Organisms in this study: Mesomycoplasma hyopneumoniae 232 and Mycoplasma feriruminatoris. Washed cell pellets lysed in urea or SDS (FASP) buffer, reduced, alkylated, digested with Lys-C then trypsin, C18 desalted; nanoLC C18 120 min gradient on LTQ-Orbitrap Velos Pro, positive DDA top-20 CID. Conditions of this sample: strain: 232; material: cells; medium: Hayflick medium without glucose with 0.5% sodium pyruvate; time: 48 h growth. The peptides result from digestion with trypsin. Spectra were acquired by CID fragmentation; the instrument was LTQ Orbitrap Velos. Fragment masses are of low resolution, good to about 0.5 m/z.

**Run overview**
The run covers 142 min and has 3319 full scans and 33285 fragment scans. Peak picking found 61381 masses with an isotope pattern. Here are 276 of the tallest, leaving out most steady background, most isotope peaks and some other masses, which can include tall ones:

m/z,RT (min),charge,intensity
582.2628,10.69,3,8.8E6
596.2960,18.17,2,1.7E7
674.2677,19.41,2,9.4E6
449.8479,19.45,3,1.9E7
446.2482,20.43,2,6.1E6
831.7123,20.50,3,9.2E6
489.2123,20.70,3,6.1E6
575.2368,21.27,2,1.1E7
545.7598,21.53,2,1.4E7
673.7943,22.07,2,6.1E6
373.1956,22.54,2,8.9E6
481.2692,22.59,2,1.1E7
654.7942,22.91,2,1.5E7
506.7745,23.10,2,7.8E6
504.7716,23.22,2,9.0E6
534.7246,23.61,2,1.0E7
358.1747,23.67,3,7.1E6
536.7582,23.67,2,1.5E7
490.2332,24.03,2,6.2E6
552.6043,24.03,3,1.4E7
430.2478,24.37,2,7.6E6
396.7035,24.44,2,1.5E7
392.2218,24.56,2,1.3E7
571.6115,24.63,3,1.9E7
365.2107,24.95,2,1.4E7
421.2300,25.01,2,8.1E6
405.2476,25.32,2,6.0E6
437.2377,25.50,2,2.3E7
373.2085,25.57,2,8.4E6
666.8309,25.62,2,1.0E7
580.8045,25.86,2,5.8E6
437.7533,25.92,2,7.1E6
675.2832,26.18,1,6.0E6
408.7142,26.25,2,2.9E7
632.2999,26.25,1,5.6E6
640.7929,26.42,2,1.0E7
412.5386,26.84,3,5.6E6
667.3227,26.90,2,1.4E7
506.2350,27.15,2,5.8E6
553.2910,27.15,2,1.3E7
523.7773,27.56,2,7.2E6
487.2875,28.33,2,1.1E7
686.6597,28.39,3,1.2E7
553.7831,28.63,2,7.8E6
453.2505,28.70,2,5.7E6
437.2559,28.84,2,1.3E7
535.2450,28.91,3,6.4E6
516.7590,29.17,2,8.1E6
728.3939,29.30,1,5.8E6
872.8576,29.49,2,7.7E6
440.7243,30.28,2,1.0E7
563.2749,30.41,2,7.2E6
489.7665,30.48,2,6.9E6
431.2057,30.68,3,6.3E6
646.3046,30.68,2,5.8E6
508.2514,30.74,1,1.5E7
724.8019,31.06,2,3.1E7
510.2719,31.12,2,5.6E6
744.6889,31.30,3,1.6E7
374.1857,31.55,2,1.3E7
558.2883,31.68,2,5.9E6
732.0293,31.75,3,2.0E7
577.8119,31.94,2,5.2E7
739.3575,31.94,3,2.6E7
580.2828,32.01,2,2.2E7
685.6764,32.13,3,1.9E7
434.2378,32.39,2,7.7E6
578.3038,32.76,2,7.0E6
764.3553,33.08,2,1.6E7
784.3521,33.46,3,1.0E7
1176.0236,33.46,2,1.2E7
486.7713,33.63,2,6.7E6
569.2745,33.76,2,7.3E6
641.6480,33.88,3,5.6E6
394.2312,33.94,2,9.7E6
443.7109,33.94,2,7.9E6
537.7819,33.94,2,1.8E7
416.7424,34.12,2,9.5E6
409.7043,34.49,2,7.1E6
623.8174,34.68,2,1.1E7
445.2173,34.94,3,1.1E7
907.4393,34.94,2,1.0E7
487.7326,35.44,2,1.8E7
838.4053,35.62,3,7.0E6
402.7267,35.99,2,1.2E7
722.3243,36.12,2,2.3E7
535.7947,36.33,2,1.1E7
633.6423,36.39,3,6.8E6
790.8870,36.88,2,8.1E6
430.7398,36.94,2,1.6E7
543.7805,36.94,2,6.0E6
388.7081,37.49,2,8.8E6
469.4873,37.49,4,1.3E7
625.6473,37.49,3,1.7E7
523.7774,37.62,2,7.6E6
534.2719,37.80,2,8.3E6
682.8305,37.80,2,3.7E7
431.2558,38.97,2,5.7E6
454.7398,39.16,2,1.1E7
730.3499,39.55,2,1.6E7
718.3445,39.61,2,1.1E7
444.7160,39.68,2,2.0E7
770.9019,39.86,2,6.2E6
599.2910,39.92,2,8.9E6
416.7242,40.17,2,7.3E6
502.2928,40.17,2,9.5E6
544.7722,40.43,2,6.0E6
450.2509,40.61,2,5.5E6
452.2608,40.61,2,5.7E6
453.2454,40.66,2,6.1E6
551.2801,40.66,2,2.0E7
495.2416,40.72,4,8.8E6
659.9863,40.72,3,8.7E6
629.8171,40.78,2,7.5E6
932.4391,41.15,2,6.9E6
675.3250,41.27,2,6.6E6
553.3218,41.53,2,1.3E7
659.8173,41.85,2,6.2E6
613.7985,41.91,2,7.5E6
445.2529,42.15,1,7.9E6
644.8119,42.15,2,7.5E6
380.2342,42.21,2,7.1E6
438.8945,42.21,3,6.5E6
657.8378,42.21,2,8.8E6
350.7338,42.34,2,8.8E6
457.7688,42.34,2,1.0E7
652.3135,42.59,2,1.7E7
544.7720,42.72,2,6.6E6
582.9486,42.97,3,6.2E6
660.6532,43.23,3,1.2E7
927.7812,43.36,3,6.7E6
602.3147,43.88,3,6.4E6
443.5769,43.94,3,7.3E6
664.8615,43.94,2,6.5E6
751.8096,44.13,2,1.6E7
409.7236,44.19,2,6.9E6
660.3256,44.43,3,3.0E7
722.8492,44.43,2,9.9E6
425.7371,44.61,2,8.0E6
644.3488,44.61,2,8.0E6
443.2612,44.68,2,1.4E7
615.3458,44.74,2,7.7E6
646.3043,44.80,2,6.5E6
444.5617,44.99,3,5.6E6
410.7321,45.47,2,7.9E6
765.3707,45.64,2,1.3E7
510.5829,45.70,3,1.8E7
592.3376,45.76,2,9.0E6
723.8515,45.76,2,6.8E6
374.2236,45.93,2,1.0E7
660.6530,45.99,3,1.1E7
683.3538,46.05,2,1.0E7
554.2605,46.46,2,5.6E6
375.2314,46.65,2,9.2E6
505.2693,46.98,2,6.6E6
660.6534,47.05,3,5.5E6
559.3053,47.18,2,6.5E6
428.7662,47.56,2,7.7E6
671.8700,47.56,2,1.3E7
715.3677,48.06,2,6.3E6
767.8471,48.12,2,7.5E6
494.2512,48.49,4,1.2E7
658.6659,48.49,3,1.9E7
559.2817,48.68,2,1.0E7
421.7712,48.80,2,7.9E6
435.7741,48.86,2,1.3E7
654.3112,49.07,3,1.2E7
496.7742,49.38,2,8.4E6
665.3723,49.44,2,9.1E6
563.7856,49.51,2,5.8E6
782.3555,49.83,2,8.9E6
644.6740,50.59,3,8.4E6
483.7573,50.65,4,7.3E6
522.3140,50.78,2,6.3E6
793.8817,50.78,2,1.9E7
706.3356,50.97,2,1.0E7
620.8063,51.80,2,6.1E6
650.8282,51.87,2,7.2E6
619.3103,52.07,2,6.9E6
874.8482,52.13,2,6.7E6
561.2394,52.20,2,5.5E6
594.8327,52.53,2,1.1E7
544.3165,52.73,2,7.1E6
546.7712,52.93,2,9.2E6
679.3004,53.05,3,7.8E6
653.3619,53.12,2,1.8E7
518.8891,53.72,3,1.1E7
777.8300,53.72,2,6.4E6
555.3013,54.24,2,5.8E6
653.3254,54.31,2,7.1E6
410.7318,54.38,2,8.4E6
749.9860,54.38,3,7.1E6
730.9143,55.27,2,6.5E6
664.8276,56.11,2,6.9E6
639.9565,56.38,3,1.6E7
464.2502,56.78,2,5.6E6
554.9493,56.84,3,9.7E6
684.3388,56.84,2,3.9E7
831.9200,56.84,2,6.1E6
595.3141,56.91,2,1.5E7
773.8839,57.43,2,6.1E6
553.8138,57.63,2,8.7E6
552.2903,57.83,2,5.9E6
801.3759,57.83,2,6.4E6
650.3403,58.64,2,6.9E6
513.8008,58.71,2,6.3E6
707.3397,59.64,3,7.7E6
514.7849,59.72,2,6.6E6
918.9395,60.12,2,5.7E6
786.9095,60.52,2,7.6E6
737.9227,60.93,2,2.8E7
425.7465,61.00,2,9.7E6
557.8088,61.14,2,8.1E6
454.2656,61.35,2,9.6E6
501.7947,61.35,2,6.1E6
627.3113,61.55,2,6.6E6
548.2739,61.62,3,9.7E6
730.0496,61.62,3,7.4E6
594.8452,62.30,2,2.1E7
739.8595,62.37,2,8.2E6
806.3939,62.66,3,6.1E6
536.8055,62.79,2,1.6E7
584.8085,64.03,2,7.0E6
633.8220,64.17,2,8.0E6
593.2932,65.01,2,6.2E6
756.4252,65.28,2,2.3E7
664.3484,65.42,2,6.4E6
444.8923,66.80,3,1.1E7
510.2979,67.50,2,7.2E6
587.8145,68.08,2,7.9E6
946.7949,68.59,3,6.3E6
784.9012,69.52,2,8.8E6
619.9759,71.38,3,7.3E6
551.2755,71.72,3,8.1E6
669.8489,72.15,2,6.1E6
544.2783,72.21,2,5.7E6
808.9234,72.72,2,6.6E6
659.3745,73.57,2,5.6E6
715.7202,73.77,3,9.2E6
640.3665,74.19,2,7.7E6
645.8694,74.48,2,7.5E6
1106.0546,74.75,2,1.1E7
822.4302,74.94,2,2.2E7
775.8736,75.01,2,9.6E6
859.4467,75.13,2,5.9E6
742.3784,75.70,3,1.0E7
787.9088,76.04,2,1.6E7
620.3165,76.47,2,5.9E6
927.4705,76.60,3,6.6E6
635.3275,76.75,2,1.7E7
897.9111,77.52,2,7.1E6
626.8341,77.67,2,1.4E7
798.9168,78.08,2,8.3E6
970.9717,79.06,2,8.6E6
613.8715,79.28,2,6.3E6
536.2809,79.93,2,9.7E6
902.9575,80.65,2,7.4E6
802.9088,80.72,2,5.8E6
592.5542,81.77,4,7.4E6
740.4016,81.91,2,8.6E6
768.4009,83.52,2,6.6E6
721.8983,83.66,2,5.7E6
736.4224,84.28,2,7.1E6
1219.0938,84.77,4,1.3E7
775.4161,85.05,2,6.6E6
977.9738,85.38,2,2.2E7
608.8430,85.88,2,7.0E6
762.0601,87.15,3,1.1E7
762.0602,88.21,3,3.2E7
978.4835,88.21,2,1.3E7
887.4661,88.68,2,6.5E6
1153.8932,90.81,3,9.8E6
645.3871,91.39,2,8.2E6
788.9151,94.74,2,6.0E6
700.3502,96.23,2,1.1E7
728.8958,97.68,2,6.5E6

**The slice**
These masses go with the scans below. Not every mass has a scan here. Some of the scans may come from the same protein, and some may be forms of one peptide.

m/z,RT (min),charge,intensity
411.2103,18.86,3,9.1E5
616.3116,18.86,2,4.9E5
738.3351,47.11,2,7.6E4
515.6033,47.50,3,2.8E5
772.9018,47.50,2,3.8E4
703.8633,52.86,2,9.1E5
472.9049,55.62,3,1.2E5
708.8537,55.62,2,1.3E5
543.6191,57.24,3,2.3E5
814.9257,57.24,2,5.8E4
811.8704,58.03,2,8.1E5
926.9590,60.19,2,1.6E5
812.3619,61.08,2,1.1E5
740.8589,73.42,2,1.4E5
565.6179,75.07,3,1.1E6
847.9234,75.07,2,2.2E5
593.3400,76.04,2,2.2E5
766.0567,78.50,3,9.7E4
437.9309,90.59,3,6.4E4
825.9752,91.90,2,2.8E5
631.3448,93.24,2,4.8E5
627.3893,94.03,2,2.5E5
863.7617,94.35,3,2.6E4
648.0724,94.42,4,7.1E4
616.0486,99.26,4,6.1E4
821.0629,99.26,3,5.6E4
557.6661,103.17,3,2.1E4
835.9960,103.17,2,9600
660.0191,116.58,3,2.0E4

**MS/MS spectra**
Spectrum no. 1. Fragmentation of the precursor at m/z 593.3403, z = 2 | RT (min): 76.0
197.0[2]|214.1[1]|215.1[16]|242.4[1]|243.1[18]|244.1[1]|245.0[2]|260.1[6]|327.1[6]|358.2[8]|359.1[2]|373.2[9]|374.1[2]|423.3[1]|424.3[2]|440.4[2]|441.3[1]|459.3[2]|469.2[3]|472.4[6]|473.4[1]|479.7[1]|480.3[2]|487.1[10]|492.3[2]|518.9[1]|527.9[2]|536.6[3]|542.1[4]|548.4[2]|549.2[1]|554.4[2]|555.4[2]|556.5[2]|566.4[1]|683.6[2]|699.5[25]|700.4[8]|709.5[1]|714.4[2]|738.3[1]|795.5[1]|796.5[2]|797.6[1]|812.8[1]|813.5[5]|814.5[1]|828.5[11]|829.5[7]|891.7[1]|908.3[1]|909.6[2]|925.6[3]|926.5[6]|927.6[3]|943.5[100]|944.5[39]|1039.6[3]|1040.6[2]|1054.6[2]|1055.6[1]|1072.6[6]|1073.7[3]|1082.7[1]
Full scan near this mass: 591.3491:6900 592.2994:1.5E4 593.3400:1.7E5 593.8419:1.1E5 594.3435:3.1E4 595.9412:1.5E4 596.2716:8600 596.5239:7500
Peptide call: LEDEINVILK, 99%
Annotated peaks: 260.1 y2 | 373.2 y3 | 472.4 y4 | 699.5 y6 | 828.5 y7 | 943.5 y8 | 1072.6 y9 | 243.1 b2 | 358.2 b3 | 487.1 b4 | 714.4 b6 | 813.5 b7 | 1039.6 b9 | 925.6 y8-18 | 527.9 y9-18^2 | 469.2 b4-18 | 909.6 b8-17 | 215.1 a2 | 459.3 a4 | 359.1 b3+i | 374.1 y3+i | 473.4 y4+i | 700.4 y6+i | 814.5 b7+i | 829.5 y7+i | 944.5 y8+i | 1040.6 b9+i | 1073.7 y9+i

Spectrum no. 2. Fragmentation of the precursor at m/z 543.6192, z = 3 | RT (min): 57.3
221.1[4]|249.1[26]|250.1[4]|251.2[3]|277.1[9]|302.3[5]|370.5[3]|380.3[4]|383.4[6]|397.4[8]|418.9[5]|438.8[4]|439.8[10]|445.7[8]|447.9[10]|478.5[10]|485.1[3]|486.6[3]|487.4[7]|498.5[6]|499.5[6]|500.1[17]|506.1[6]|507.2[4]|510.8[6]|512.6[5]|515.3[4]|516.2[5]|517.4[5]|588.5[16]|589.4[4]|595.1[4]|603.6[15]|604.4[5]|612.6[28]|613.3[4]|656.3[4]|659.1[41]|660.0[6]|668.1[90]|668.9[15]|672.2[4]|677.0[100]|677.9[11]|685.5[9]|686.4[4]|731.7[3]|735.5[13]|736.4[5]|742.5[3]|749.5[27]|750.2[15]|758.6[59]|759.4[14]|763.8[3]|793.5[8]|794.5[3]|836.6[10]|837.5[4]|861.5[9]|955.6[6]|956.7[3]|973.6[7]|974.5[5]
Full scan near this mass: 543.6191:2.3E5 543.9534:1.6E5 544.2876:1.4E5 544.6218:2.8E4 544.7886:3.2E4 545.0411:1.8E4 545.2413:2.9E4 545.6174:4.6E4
Peptide call: LYEHIHTFAEQIK, 99%
Annotated peaks: 517.4 y4 | 588.5 y5 | 735.5 y6 | 836.6 y7 | 418.9 y7^2 | 973.6 y8 | 487.4 y8^2 | 677.0 y11^2 | 758.6 y12^2 | 277.1 b2 | 793.5 b6 | 397.4 b6^2 | 447.9 b7^2 | 685.5 b11^2 | 499.5 y4-18 | 955.6 y8-18 | 478.5 y8-18^2 | 603.6 y10-18^2 | 668.1 y11-18^2 | 749.5 y12-18^2 | 612.6 y10^2 or b10-18^2 | 589.4 y5+i | 736.4 y6+i | 794.5 b6+i | 837.5 y7+i | 956.7 y8-18+i | 974.5 y8+i

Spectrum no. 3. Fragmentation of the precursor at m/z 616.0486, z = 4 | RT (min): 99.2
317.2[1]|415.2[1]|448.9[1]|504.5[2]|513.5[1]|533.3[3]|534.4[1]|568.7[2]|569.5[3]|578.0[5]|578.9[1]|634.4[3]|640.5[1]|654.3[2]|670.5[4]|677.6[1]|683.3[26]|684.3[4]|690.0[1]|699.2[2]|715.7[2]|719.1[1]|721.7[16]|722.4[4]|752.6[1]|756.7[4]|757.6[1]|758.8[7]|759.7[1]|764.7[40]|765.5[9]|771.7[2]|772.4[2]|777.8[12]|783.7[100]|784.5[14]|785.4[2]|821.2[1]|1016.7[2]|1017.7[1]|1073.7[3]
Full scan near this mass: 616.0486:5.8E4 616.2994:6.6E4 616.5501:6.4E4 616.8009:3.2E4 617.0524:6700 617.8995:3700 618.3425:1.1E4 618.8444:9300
Peptide call: LGEDSRYEDEIEELLHSELGK, 99%
Annotated peaks: 670.5 y6 | 578.0 y10^2 | 634.4 y11^2 | 756.7 y13^2 | 683.3 y17^3 | 721.7 y18^3 | 764.7 y19^3 | 777.8 y20-18^3

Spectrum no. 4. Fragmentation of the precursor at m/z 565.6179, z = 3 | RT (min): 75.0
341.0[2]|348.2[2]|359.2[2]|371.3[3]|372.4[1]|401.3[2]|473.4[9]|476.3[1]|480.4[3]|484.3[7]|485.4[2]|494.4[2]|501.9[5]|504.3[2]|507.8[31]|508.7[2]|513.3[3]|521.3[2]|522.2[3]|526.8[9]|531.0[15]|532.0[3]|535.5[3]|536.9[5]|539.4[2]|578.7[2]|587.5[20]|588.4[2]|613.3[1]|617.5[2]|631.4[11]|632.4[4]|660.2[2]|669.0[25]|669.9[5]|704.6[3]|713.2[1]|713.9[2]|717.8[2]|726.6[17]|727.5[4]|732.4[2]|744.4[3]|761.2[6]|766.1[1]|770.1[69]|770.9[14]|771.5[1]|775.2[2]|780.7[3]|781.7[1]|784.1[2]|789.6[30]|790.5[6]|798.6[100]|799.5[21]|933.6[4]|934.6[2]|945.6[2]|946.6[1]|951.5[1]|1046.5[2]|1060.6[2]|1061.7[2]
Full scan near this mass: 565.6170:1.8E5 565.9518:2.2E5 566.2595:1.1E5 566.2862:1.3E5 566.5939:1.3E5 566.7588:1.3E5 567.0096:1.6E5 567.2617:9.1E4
Peptide call: VGSDYIDSNLFLSHK, 99%
Annotated peaks: 371.3 y3 | 484.3 y4 | 631.4 y5 | 744.4 y6 | 945.6 y8 | 473.4 y8^2 | 1060.6 y9 | 531.0 y9^2 | 587.5 y10^2 | 669.0 y11^2 | 726.6 y12^2 | 770.1 y13^2 | 798.6 y14^2 | 522.2 b5 | 507.8 y13-18^3 | 789.6 y14-18^2 | 526.8 y14-18^3 | 732.4 b7-18 | 485.4 y4+i | 632.4 y5+i | 946.6 y8+i | 1061.7 y9+i

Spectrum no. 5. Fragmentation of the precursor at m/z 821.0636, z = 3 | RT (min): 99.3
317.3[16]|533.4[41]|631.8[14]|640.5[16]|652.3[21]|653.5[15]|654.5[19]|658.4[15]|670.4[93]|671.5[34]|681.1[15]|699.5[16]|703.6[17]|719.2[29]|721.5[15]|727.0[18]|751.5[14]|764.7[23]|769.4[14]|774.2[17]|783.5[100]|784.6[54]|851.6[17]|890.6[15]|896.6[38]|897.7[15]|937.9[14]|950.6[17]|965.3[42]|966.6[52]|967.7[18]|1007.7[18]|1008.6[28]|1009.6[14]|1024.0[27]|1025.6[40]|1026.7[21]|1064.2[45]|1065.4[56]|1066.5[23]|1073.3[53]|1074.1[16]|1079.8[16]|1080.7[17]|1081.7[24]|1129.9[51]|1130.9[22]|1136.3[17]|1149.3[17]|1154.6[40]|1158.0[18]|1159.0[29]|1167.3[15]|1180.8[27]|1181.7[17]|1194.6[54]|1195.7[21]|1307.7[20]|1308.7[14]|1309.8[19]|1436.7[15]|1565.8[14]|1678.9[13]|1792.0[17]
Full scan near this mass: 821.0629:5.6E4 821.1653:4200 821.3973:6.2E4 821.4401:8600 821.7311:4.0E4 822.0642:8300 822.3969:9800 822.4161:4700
Same neutral mass as scan 3, at another charge and at about the same time. Recurring here: that scan's y6, y18^3 and y19^3.
Peptide call: LGEDSRYEDEIEELLHSELGK, 99%
Annotated peaks: 317.3 y3 | 533.4 y5 | 670.4 y6 | 783.5 y7 | 896.6 y8 | 1025.6 y9 | 1154.6 y10 | 1024.0 y17^2 | 1081.7 y18^2 | 721.5 y18^3 | 764.7 y19^3 | 658.4 b6 | 950.6 b8 | 1065.4 b9 | 1194.6 b10 | 1307.7 b11 | 654.5 b11^2 | 1436.7 b12 | 719.2 b12^2 | 1565.8 b13 | 1678.9 b14 | 1792.0 b15 | 965.3 b16^2 | 1073.3 b18^2 | 1129.9 b19^2 | 1158.0 b20^2 | 652.3 y6-18 | 1064.2 b18-18^2 | 1149.3 b20-18^2 | 1008.6 b17^2 or y9-17 | 671.5 y6+i | 784.6 y7+i | 897.7 y8+i | 1026.7 y9+i | 1066.5 b9+i | 1195.7 b10+i | 1308.7 b11+i

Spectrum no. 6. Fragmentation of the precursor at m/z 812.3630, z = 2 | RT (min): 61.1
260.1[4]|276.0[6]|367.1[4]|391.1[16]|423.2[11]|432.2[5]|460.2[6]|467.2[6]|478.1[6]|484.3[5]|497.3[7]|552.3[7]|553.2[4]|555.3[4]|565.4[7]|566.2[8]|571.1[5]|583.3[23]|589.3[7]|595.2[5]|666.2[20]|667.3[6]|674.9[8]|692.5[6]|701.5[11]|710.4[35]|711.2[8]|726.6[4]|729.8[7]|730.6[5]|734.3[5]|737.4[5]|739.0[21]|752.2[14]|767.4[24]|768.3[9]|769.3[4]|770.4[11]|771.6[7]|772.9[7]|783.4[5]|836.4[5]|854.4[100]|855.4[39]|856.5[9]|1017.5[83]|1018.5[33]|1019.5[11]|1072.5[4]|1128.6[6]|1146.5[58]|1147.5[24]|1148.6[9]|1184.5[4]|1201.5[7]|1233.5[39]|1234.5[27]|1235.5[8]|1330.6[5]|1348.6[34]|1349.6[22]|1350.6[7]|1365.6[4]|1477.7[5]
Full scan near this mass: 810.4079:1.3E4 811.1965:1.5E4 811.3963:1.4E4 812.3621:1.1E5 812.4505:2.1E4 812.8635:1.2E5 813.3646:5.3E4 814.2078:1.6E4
Peptide call: FGAN(deam)SEYSTNEYIK, 98%
Annotated peaks: 260.1 y2 | 423.2 y3 | 552.3 y4 | 666.2 y5 | 767.4 y6 | 854.4 y7 | 1017.5 y8 | 1146.5 y9 | 1233.5 y10 | 1348.6 y11 | 674.9 y11^2 | 710.4 y12^2 | 739.0 y13^2 | 276.0 b3 | 391.1 b4 | 478.1 b5 | 770.4 b7 | 1072.5 b10 | 1201.5 b11 | 1477.7 b13 | 836.4 y7-18 | 1128.6 y9-18 | 1330.6 y11-18 | 701.5 y12-18^2 | 460.2 b5-18 | 589.3 b6-18 | 752.2 b7-18 | 1184.5 b11-17 | 667.3 y5+i | 768.3 y6+i | 771.6 b7+i | 855.4 y7+i | 1018.5 y8+i | 1147.5 y9+i | 1234.5 y10+i | 1349.6 y11+i

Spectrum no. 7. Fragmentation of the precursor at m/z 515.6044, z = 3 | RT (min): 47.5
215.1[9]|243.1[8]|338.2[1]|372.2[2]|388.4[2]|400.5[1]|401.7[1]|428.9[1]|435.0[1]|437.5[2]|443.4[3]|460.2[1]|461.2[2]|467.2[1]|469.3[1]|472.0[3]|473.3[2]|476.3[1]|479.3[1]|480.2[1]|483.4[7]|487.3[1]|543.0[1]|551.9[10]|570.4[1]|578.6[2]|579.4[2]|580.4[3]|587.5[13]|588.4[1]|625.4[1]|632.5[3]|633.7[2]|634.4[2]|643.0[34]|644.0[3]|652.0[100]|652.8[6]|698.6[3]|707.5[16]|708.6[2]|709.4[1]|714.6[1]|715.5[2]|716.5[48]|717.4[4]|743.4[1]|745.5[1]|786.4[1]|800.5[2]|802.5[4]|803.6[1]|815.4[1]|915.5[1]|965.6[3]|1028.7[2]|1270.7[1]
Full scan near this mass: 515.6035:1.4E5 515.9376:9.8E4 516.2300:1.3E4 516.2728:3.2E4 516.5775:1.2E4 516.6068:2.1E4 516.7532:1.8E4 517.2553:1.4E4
Peptide call: LEEAHYGLDEIKK, 99%
Annotated peaks: 632.5 y5 | 802.5 y7 | 965.6 y8 | 483.4 y8^2 | 551.9 y9^2 | 587.5 y10^2 | 652.0 y11^2 | 716.5 y12^2 | 243.1 b2 | 443.4 b4 | 580.4 b5 | 800.5 b7 | 1270.7 b11 | 643.0 y11-18^2 | 707.5 y12-18^2 | 215.1 a2 | 803.6 y7+i

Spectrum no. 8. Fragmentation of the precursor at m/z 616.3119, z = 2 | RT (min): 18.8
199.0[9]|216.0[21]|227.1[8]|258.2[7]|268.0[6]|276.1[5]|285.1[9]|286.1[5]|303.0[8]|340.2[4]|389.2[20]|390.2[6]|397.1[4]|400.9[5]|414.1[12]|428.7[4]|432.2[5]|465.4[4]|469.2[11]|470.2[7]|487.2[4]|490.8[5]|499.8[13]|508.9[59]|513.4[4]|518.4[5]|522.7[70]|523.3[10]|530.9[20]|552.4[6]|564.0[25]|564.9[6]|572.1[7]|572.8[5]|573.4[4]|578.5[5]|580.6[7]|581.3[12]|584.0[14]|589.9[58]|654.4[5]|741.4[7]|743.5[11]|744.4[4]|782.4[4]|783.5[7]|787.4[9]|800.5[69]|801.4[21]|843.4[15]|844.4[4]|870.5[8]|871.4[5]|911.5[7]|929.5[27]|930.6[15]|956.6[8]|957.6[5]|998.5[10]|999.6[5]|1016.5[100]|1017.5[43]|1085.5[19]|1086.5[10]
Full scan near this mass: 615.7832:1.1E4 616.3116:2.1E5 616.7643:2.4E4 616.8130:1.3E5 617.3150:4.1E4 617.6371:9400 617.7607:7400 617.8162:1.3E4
Peptide call: SQSEGKPELEK, 99%
Annotated peaks: 276.1 y2 | 389.2 y3 | 518.4 y4 | 743.5 y6 | 800.5 y7 | 400.9 y7^2 | 929.5 y8 | 465.4 y8^2 | 1016.5 y9 | 508.9 y9^2 | 572.8 y10^2 | 216.0 b2 | 303.0 b3 | 432.2 b4 | 843.4 b8 | 956.6 b9 | 1085.5 b10 | 258.2 y2-18 | 782.4 y7-18 | 783.5 y7-17 | 911.5 y8-18 | 998.5 y9-18 | 499.8 y9-18^2 | 564.0 y10-18^2 | 199.0 b2-17 | 285.1 b3-18 | 414.1 b4-18 | 390.2 y3+i | 744.4 y6+i | 801.4 y7+i | 844.4 b8+i | 930.6 y8+i | 957.6 b9+i | 1017.5 y9+i | 1086.5 b10+i

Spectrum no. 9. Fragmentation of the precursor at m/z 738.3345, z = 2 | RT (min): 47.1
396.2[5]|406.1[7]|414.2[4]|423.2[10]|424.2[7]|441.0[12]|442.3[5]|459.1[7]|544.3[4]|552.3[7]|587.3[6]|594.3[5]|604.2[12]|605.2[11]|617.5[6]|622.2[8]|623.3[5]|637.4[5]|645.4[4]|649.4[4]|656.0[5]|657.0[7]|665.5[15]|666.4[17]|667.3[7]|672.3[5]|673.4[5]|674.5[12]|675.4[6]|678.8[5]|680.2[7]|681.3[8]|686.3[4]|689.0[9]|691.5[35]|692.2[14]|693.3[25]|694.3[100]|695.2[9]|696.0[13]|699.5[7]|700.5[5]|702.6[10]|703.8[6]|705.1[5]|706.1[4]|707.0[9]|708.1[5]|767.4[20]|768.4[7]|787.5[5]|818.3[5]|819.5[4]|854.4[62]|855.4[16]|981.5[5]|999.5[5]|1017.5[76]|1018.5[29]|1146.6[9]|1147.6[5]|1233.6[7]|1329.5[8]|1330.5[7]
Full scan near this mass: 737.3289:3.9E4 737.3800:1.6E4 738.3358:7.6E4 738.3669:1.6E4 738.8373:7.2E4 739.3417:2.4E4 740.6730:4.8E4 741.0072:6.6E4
Relative to scan 6, this peptide measures about 148.06 Da lighter. The peaks in common include scan 6's y4, y5, y6, y7, y8, y9, y10 and y11^2. Shifted by that mass: scan 6's b7 to 622.2 (b6 here), b13 to 1329.5 (b12 here).
Peptide call: GANSEYSTNEYIK, 99%
Annotated peaks: 423.2 y3 | 552.3 y4 | 666.4 y5 | 767.4 y6 | 854.4 y7 | 1017.5 y8 | 1146.6 y9 | 1233.6 y10 | 674.5 y11^2 | 459.1 b5 | 622.2 b6 | 1329.5 b12 | 999.5 y8-18 | 441.0 b5-18 | 604.2 b6-18 | 692.2 b7-17 | 681.3 a7 | 667.3 y5+i | 768.4 y6+i | 855.4 y7+i | 1018.5 y8+i | 1147.6 y9+i

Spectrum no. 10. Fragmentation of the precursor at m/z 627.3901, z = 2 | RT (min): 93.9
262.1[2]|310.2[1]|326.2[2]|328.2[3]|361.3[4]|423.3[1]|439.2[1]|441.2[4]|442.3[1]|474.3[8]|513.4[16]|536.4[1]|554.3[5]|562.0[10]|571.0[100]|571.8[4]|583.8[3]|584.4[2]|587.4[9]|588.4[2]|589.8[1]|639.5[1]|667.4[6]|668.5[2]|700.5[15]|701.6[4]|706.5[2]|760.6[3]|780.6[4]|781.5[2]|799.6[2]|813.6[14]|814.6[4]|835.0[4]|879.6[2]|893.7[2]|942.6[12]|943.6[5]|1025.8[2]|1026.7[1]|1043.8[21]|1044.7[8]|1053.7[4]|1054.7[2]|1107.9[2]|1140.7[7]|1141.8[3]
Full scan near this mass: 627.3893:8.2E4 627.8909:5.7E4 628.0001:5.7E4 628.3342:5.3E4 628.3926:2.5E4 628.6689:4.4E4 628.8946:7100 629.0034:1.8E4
Peptide call: IPTELLLIVDK, 99%
Annotated peaks: 262.1 y2 | 361.3 y3 | 474.3 y4 | 587.4 y5 | 700.5 y6 | 813.6 y7 | 942.6 y8 | 1043.8 y9 | 1140.7 y10 | 571.0 y10^2 | 441.2 b4 | 554.3 b5 | 667.4 b6 | 780.6 b7 | 513.4 y9-18^2 | 562.0 y10-18^2 | 442.3 b4+i | 588.4 y5+i | 668.5 b6+i | 701.6 y6+i | 781.5 b7+i | 814.6 y7+i | 943.6 y8+i | 1044.7 y9+i | 1141.8 y10+i

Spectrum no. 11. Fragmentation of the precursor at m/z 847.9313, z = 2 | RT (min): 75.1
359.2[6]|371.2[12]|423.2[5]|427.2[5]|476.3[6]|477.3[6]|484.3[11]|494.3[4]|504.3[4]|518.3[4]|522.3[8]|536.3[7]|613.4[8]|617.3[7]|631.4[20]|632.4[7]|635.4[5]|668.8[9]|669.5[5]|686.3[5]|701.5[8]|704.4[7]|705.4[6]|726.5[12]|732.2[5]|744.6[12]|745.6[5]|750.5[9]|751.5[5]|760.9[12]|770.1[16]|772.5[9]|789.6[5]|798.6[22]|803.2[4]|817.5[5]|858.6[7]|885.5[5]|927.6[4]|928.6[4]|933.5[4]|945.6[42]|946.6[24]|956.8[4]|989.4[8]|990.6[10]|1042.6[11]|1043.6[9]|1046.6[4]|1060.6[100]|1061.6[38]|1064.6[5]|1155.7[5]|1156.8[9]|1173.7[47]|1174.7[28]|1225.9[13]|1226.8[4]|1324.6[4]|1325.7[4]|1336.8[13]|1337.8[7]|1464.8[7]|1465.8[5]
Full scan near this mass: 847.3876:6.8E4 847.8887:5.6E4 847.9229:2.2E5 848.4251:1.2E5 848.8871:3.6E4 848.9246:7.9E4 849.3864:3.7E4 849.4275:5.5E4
The same neutral mass as scan 4, in a different charge state and at about the same time. Recurring here: scan 4's y4, y5, y6, y8, y9, y11^2, y13^2 and y14^2.
Peptide call: VGSDYIDSNLFLSHK, 90%
Annotated peaks: 371.2 y3 | 484.3 y4 | 631.4 y5 | 744.6 y6 | 858.6 y7 | 945.6 y8 | 1060.6 y9 | 1173.7 y10 | 1336.8 y11 | 668.8 y11^2 | 770.1 y13^2 | 798.6 y14^2 | 359.2 b4 | 522.3 b5 | 635.4 b6 | 750.5 b7 | 1064.6 b10 | 1324.6 b12 | 613.4 y5-18 | 927.6 y8-18 | 928.6 y8-17 | 1042.6 y9-18 | 1155.7 y10-18 | 504.3 b5-18 | 617.3 b6-18 | 933.5 b9-18 | 1046.6 b10-18 | 494.3 a5 | 726.5 y6-18 or y12^2 | 632.4 y5+i | 745.6 y6+i | 751.5 b7+i | 946.6 y8+i | 1061.6 y9+i | 1174.7 y10+i | 1325.7 b12+i | 1337.8 y11+i

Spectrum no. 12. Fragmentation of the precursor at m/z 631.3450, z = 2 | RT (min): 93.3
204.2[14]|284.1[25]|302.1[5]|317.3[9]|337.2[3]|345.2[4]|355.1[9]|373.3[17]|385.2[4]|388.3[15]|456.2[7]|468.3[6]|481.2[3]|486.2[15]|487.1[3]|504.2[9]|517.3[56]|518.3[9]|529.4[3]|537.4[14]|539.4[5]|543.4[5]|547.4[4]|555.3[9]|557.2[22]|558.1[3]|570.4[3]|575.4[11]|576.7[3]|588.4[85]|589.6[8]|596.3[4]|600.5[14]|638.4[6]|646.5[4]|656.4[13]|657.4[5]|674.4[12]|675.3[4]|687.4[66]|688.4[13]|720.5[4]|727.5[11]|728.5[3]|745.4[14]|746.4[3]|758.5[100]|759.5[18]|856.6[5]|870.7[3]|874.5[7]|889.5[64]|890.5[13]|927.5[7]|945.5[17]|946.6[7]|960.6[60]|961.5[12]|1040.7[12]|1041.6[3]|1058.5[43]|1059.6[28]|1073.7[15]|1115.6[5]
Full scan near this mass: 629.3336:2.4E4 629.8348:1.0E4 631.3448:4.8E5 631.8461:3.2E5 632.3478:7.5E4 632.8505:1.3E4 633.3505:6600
Peptide call: TSIAMAVAEAIGK, 99%
Annotated peaks: 204.2 y2 | 317.3 y3 | 388.3 y4 | 517.3 y5 | 588.4 y6 | 687.4 y7 | 758.5 y8 | 889.5 y9 | 960.6 y10 | 1073.7 y11 | 537.4 y11^2 | 302.1 b3 | 373.3 b4 | 504.2 b5 | 575.4 b6 | 674.4 b7 | 745.4 b8 | 874.5 b9 | 945.5 b10 | 1058.5 b11 | 1115.6 b12 | 570.4 y6-18 | 284.1 b3-18 | 355.1 b4-18 | 486.2 b5-18 | 656.4 b7-18 | 727.5 b8-18 | 856.6 b9-18 | 927.5 b10-18 | 1040.7 b11-18 | 345.2 a4 | 646.5 a7 | 487.1 b5-18+i | 518.3 y5+i | 675.3 b7+i | 688.4 y7+i | 728.5 b8-18+i | 746.4 b8+i | 759.5 y8+i | 890.5 y9+i | 946.6 b10+i | 961.5 y10+i | 1041.6 b11-18+i | 1059.6 b11+i

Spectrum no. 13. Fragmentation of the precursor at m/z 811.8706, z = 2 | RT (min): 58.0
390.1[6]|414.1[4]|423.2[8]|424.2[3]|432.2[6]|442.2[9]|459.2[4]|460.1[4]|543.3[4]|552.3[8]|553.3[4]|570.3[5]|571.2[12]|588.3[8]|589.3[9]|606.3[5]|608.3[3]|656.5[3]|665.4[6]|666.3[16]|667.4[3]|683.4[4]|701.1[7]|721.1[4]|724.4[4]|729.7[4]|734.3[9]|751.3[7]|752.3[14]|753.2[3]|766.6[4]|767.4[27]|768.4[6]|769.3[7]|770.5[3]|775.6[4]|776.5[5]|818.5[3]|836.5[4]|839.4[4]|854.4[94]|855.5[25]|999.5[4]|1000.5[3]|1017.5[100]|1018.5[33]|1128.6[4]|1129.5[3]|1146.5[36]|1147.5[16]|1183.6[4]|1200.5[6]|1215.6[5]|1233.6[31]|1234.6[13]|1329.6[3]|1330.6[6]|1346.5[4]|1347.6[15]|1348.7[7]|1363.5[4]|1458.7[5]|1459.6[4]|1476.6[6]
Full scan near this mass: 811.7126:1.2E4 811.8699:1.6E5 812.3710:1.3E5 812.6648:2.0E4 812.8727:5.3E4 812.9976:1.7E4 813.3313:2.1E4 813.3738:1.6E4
Relative to scan 6, the neutral mass is about 0.98 Da lighter. Recurring here: scan 6's y3, y4, y5, y6, y7, y8, y9 and y10.
Peptide call: FGANSEYSTNEYIK, 99%
Annotated peaks: 423.2 y3 | 552.3 y4 | 666.3 y5 | 767.4 y6 | 854.4 y7 | 1017.5 y8 | 1146.5 y9 | 1233.6 y10 | 1347.6 y11 | 390.1 b4 | 606.3 b6 | 769.3 b7 | 1200.5 b11 | 1363.5 b12 | 1476.6 b13 | 999.5 y8-18 | 1128.6 y9-18 | 1215.6 y10-18 | 1329.6 y11-18 | 1330.6 y11-17 | 459.2 b5-18 | 588.3 b6-18 | 589.3 b6-17 | 751.3 b7-18 | 752.3 b7-17 | 839.4 b8-17 | 1183.6 b11-17 | 1346.5 b12-17 | 424.2 y3+i | 553.3 y4+i | 667.4 y5+i | 753.2 b7-17+i | 768.4 y6+i | 770.5 b7+i | 855.5 y7+i | 1018.5 y8+i | 1147.5 y9+i | 1234.6 y10+i | 1348.7 y11+i

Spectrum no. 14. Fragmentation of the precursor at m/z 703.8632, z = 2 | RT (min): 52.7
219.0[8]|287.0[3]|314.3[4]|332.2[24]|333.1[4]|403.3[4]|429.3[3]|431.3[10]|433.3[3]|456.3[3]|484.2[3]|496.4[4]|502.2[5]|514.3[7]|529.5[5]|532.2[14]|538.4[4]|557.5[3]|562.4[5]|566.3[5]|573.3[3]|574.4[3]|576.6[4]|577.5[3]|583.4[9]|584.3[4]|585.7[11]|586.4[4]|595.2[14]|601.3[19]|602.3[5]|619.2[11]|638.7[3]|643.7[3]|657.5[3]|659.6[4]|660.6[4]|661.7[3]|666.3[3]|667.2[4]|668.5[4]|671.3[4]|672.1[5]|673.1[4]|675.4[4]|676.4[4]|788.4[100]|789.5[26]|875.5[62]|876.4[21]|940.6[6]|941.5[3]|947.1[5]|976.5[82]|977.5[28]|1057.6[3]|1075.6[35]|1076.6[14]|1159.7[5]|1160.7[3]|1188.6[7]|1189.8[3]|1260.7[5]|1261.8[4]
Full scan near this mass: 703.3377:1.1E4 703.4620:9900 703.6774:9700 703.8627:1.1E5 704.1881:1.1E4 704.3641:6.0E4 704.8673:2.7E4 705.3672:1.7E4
Peptide call: SMIVTSPESNITK, 99%
Annotated peaks: 562.4 y5 | 788.4 y7 | 875.5 y8 | 976.5 y9 | 1075.6 y10 | 538.4 y10^2 | 1188.6 y11 | 595.2 y11^2 | 219.0 b2 | 332.2 b3 | 431.3 b4 | 532.2 b5 | 619.2 b6 | 1159.7 b11 | 1260.7 b12 | 1057.6 y10-18 | 314.3 b3-18 | 514.3 b5-18 | 601.3 b6-18 | 403.3 a4 | 602.3 b6-18+i | 789.5 y7+i | 876.4 y8+i | 977.5 y9+i | 1076.6 y10+i | 1160.7 b11+i | 1189.8 y11+i | 1261.8 b12+i

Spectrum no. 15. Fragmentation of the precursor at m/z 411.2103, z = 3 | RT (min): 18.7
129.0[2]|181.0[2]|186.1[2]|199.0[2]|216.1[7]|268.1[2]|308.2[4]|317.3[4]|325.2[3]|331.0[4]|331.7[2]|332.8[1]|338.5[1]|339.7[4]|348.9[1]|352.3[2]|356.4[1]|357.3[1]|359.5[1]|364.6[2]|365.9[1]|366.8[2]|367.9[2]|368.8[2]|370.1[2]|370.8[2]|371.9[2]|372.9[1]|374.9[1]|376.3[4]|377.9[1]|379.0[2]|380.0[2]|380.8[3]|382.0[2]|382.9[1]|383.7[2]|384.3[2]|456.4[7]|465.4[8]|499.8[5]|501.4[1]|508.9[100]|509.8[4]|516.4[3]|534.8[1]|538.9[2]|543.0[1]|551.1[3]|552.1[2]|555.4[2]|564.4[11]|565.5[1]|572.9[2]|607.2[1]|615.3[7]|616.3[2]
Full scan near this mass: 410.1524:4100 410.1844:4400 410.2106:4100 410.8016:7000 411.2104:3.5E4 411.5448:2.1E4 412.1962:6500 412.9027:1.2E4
Same neutral mass as scan 8, in a different charge state and at about the same time. Shared peaks include scan 8's b2, y8^2 and y9^2.
Peptide call: SQSEGKPELEK, 85%; or something unlisted, 15%
Annotated peaks: 615.3 y5 | 308.2 y5^2 | 465.4 y8^2 | 508.9 y9^2 | 216.1 b2 | 199.0 b2-17 | 616.3 y5+i

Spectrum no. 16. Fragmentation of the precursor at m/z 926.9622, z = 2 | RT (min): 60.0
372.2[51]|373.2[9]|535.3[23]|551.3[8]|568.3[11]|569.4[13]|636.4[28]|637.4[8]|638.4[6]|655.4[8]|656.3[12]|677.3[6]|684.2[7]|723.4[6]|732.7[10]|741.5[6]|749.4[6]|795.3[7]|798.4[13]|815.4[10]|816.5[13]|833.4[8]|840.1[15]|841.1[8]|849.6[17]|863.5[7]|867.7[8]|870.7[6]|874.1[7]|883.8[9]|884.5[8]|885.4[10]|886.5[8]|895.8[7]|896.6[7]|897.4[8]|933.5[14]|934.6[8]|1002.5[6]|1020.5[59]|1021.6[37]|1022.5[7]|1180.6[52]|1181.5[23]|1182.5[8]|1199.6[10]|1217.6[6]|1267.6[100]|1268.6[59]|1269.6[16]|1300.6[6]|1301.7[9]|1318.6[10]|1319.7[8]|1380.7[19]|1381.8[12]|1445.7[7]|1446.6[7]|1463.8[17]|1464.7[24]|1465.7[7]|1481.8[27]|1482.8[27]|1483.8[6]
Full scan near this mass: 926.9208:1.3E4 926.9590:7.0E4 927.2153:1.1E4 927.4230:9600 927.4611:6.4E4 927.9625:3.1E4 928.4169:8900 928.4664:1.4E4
Peptide call: GVTNTLSC(cam)SPSLTYPQK, 99%
Annotated peaks: 535.3 y4 | 636.4 y5 | 749.4 y6 | 933.5 y8 | 1020.5 y9 | 1180.6 y10 | 1267.6 y11 | 1380.7 y12 | 1481.8 y13 | 741.5 y13^2 | 798.4 y14^2 | 833.4 b8 | 1217.6 b12 | 1318.6 b13 | 1002.5 y9-18 | 840.1 y15-18^2 | 568.3 b6-18 | 569.4 b6-17 | 655.4 b7-18 | 656.3 b7-17 | 815.4 b8-18 | 1199.6 b12-18 | 1300.6 b13-18 | 372.2 b4 or y3 | 1463.8 y13-18 or b14-18 | 1464.7 y13-17 or b14-17 | 637.4 y5+i | 934.6 y8+i | 1021.6 y9+i | 1181.5 y10+i | 1268.6 y11+i | 1319.7 b13+i | 1381.8 y12+i | 1482.8 y13+i

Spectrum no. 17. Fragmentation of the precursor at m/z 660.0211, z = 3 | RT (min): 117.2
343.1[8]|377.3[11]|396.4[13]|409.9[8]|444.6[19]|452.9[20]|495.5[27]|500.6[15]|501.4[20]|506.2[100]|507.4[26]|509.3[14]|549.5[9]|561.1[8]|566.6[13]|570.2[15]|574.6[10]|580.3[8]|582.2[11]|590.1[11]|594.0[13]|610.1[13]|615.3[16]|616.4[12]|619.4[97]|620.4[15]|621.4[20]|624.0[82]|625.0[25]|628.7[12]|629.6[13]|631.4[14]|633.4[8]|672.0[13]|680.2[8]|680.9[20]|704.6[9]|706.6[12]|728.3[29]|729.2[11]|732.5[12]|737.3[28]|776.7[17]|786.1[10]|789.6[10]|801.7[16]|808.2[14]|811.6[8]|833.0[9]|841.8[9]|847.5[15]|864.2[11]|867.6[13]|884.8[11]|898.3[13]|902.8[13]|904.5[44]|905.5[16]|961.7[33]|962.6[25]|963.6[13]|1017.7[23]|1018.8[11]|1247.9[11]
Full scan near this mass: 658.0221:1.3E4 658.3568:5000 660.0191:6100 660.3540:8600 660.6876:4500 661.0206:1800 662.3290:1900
Peptide call: SPEIHINLINDLLEMAR, 99%
Annotated peaks: 377.3 y3 | 506.2 y4 | 619.4 y5 | 732.5 y6 | 847.5 y7 | 961.7 y8 | 776.7 y13^2 | 833.0 y14^2 | 396.4 b7^2 | 904.5 b8 | 452.9 b8^2 | 1017.7 b9 | 509.3 b9^2 | 566.6 b10^2 | 624.0 b11^2 | 737.3 b13^2 | 801.7 b14^2 | 902.8 b16^2 | 507.4 y4+i | 620.4 y5+i | 905.5 b8+i | 962.6 y8+i | 1018.8 b9+i

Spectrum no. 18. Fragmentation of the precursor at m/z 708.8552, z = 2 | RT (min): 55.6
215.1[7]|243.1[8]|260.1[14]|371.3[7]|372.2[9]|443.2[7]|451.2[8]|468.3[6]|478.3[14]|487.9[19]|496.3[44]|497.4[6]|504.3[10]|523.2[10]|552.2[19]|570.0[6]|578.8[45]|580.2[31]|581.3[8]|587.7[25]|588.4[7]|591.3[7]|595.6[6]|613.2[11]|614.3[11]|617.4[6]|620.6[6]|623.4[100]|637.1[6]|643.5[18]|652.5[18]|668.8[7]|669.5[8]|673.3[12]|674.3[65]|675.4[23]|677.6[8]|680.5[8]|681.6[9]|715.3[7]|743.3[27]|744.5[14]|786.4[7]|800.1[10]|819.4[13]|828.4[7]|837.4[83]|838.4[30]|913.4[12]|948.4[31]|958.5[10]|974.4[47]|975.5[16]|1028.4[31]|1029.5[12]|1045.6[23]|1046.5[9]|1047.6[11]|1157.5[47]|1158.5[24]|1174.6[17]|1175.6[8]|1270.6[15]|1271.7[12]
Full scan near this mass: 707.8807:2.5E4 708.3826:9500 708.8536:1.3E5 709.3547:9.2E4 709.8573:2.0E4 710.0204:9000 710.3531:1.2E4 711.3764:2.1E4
Against scan 7, this peptide measures about 128.10 Da lighter. The peaks in common include scan 7's b4, b5 and b11. Shifted by that mass, divided by the ion's charge: scan 7's y5 to 504.3 (y4 here), y7 to 674.3 (y6 here), y8 to 837.4 (y7 here), y9^2 to 487.9 (y8^2 here), y10^2 to 523.2 (y9^2 here).
Peptide call: LEEAHYGLDEIK, 99%
Annotated peaks: 260.1 y2 | 504.3 y4 | 617.4 y5 | 674.3 y6 | 837.4 y7 | 974.4 y8 | 487.9 y8^2 | 1045.6 y9 | 523.2 y9^2 | 1174.6 y10 | 587.7 y10^2 | 652.5 y11^2 | 443.2 b4 | 580.2 b5 | 743.3 b6 | 913.4 b8 | 1028.4 b9 | 1157.5 b10 | 1270.6 b11 | 371.3 y3-18 | 819.4 y7-18 | 215.1 a2 | 552.2 a5 | 715.3 a6 | 372.2 b3 or y3-17 | 581.3 b5+i | 675.4 y6+i | 744.5 b6+i | 838.4 y7+i | 975.5 y8+i | 1029.5 b9+i | 1046.5 y9+i | 1158.5 b10+i | 1175.6 y10+i | 1271.7 b11+i

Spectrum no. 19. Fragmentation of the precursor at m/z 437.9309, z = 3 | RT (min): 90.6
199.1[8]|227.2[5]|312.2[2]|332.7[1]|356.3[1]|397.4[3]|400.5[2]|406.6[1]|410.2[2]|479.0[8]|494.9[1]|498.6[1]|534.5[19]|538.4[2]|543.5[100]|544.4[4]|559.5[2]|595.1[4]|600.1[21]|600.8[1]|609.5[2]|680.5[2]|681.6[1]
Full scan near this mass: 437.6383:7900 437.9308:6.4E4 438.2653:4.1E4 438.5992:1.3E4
Peptide call: IIEYLAALIHR, 99%
Annotated peaks: 609.5 y5 | 680.5 y6 | 397.4 y7^2 | 479.0 y8^2 | 543.5 y9^2 | 600.1 y10^2 | 227.2 b2 | 534.5 y9-18^2 | 199.1 a2

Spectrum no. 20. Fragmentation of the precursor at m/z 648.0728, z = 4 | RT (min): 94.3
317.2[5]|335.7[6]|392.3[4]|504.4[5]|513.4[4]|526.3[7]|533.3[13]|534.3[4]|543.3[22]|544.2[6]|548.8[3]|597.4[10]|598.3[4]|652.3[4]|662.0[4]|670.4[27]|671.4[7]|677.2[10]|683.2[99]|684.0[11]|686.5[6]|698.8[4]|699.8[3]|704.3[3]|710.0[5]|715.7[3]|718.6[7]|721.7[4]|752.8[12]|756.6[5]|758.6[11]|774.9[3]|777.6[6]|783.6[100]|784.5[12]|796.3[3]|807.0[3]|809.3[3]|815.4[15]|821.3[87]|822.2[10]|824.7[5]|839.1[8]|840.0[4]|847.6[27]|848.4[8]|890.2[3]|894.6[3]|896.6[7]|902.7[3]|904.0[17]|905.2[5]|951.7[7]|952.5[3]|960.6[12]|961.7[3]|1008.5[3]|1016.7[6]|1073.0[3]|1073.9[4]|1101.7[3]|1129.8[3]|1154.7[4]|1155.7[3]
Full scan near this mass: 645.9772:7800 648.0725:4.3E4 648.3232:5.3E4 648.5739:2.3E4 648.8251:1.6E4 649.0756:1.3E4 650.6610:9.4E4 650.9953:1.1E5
Compared with scan 5, the neutral mass is about 128.09 Da heavier. Shared peaks include scan 5's y3, y5, y6, y8 and y10.
Peptide call: KLGEDSRYEDEIEELLHSELGK, 99%
Annotated peaks: 317.2 y3 | 533.3 y5 | 670.4 y6 | 335.7 y6^2 | 896.6 y8 | 1154.7 y10 | 756.6 y13^2 | 683.2 y17^3 | 543.3 b5 | 597.4 b10^2 | 662.0 b11^2 | 847.6 b14^2 | 904.0 b15^2 | 960.6 b16^2 | 652.3 y6-18 | 526.3 b5-17 | 783.6 y7 or y20^3 | 815.4 b21^3 or y21-18^3 | 821.3 y14^2 or y21^3 | 534.3 y5+i | 544.2 b5+i | 671.4 y6+i | 1155.7 y10+i

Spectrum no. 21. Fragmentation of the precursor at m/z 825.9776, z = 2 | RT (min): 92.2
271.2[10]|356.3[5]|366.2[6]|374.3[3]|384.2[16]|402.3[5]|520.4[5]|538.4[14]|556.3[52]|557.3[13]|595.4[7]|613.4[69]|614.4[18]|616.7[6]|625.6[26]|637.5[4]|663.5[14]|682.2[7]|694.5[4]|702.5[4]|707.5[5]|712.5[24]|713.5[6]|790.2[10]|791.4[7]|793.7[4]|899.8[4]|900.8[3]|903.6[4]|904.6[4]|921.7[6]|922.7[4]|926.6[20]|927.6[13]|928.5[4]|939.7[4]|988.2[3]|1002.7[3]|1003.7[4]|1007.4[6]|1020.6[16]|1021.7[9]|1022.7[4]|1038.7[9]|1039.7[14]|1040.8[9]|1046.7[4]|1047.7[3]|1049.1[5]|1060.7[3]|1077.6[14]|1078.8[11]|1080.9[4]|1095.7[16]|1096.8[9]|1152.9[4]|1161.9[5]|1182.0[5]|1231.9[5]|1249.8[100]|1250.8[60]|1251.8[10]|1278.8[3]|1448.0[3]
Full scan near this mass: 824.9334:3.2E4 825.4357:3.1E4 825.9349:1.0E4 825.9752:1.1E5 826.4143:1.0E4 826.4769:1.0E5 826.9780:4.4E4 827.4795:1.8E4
Peptide call: SNSIPILTLVGPPGTGK, 99%
Annotated peaks: 556.3 y6 | 613.4 y7 | 712.5 y8 | 926.6 y10 | 1039.7 y11 | 520.4 y11^2 | 1152.9 y12 | 1249.8 y13 | 625.6 y13^2 | 682.2 y14^2 | 402.3 b4 | 939.7 b9 | 1038.7 b10 | 1095.7 b11 | 1448.0 b15 | 538.4 y6-18 | 694.5 y8-18 | 1231.9 y13-18 | 271.2 b3-18 | 384.2 b4-18 | 707.5 b7-18 | 921.7 b9-18 | 1020.6 b10-18 | 1077.6 b11-18 | 374.3 a4 | 557.3 y6+i | 614.4 y7+i | 713.5 y8+i | 927.6 y10+i | 1040.8 y11+i | 1078.8 b11-18+i | 1096.8 b11+i | 1250.8 y13+i

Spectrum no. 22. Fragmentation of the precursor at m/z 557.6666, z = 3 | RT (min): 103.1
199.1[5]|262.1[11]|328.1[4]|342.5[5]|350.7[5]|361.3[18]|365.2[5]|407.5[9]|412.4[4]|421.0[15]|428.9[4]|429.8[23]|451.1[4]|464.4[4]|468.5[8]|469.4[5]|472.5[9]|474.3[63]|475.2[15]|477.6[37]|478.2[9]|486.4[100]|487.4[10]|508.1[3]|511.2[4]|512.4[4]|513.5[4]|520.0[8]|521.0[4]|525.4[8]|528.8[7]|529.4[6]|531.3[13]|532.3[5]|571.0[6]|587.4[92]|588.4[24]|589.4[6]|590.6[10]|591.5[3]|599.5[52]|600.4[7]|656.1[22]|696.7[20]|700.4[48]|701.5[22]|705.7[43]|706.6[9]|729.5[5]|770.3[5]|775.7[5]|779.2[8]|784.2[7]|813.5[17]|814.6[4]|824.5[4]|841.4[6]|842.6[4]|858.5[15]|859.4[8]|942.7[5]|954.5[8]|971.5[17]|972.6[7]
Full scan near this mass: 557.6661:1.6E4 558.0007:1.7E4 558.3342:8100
Against scan 10, the neutral mass is about 417.21 Da heavier. Recurring here: scan 10's y3, y4, y5, y6, y7 and y10^2. Moved by the same mass: that scan's b4 to 858.5 (b7 here), b5 to 971.5 (b8 here).
Peptide call: NFRIPTELLLIVDK, 99%
Annotated peaks: 361.3 y3 | 474.3 y4 | 587.4 y5 | 700.4 y6 | 813.5 y7 | 407.5 y7^2 | 571.0 y10^2 | 779.2 y13^2 | 531.3 b4 | 729.5 b6 | 365.2 b6^2 | 858.5 b7 | 429.8 b7^2 | 971.5 b8 | 486.4 b8^2 | 599.5 b10^2 | 656.1 b11^2 | 841.4 b7-17 | 421.0 b7-18^2 | 954.5 b8-17 | 262.1 y2 or b2 | 696.7 b12-18^2 or y12-18^2 | 705.7 y12^2 or b12^2 | 475.2 y4+i | 532.3 b4+i | 588.4 y5+i | 701.5 y6+i | 814.6 y7+i | 859.4 b7+i | 972.6 b8+i

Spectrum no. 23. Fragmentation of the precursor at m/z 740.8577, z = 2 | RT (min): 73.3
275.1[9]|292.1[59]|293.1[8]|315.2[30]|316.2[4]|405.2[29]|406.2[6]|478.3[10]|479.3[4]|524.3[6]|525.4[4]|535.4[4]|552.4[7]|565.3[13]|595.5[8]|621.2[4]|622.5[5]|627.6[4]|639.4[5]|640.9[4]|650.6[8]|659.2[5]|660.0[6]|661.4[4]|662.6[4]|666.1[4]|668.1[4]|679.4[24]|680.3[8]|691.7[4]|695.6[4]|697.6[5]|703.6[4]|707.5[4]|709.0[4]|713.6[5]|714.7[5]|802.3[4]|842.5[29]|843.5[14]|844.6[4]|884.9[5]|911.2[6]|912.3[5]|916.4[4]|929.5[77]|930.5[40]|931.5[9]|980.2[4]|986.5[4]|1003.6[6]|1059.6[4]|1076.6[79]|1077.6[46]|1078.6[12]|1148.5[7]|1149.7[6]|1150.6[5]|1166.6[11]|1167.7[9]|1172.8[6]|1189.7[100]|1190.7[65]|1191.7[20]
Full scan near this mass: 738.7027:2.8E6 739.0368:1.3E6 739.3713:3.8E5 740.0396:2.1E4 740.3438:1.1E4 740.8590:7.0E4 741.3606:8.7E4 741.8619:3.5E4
Peptide call: YQLFSYNSYPAK, 99%
Annotated peaks: 315.2 y3 | 478.3 y4 | 565.3 y5 | 679.4 y6 | 842.5 y7 | 929.5 y8 | 1076.6 y9 | 1189.7 y10 | 595.5 y10^2 | 292.1 b2 | 405.2 b3 | 552.4 b4 | 639.4 b5 | 916.4 b7 | 1003.6 b8 | 1166.6 b9 | 661.4 y6-18 | 1059.6 y9-17 | 650.6 y11-18^2 | 275.1 b2-17 | 535.4 b4-17 | 986.5 b8-17 | 1148.5 b9-18 | 524.3 a4 | 406.2 b3+i | 479.3 y4+i | 680.3 y6+i | 843.5 y7+i | 930.5 y8+i | 1077.6 y9+i | 1167.7 b9+i | 1190.7 y10+i

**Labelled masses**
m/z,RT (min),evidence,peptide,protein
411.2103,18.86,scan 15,SQSEGKPELEK,lon
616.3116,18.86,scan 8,SQSEGKPELEK,lon
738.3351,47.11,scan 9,GANSEYSTNEYIK,lon
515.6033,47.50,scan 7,LEEAHYGLDEIKK,lon
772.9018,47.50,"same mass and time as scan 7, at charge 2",LEEAHYGLDEIKK,lon
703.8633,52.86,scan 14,SMIVTSPESNITK,lon
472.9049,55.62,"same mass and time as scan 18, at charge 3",LEEAHYGLDEIK,lon
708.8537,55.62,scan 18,LEEAHYGLDEIK,lon
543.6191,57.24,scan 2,LYEHIHTFAEQIK,lon
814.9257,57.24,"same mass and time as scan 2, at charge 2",LYEHIHTFAEQIK,lon
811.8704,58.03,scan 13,FGANSEYSTNEYIK,lon
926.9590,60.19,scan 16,GVTNTLSC(cam)SPSLTYPQK,lon
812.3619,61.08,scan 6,FGAN(deam)SEYSTNEYIK,lon
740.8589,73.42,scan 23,YQLFSYNSYPAK,lon
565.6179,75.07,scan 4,VGSDYIDSNLFLSHK,lon
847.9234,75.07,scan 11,VGSDYIDSNLFLSHK,lon
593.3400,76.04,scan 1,LEDEINVILK,lon
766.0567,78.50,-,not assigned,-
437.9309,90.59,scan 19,IIEYLAALIHR,lon
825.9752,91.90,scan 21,SNSIPILTLVGPPGTGK,lon
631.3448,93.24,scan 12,TSIAMAVAEAIGK,lon
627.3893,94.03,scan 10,IPTELLLIVDK,lon
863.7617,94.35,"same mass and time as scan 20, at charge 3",KLGEDSRYEDEIEELLHSELGK,lon
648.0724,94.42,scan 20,KLGEDSRYEDEIEELLHSELGK,lon
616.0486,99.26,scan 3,LGEDSRYEDEIEELLHSELGK,lon
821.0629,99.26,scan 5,LGEDSRYEDEIEELLHSELGK,lon
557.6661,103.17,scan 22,NFRIPTELLLIVDK,lon
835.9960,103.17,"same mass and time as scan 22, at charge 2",NFRIPTELLLIVDK,lon
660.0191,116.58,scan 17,SPEIHINLINDLLEMAR,lon

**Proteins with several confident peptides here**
- Scans 1, 2, 3, 4, 5, 6, 7, 8, 9, 10, 11, 12, 13, 14, 15, 16, 17, 18, 19, 20, 21, 22 and 23: 19 peptides of Lon protease (lon, Q600B5, Mesomycoplasma hyopneumoniae). These scans cover residues 182-198, 202-258, 262-284, 306-327, 347-359, 387-399, 401-411, 413-438 and 444-473 of its 870 residues.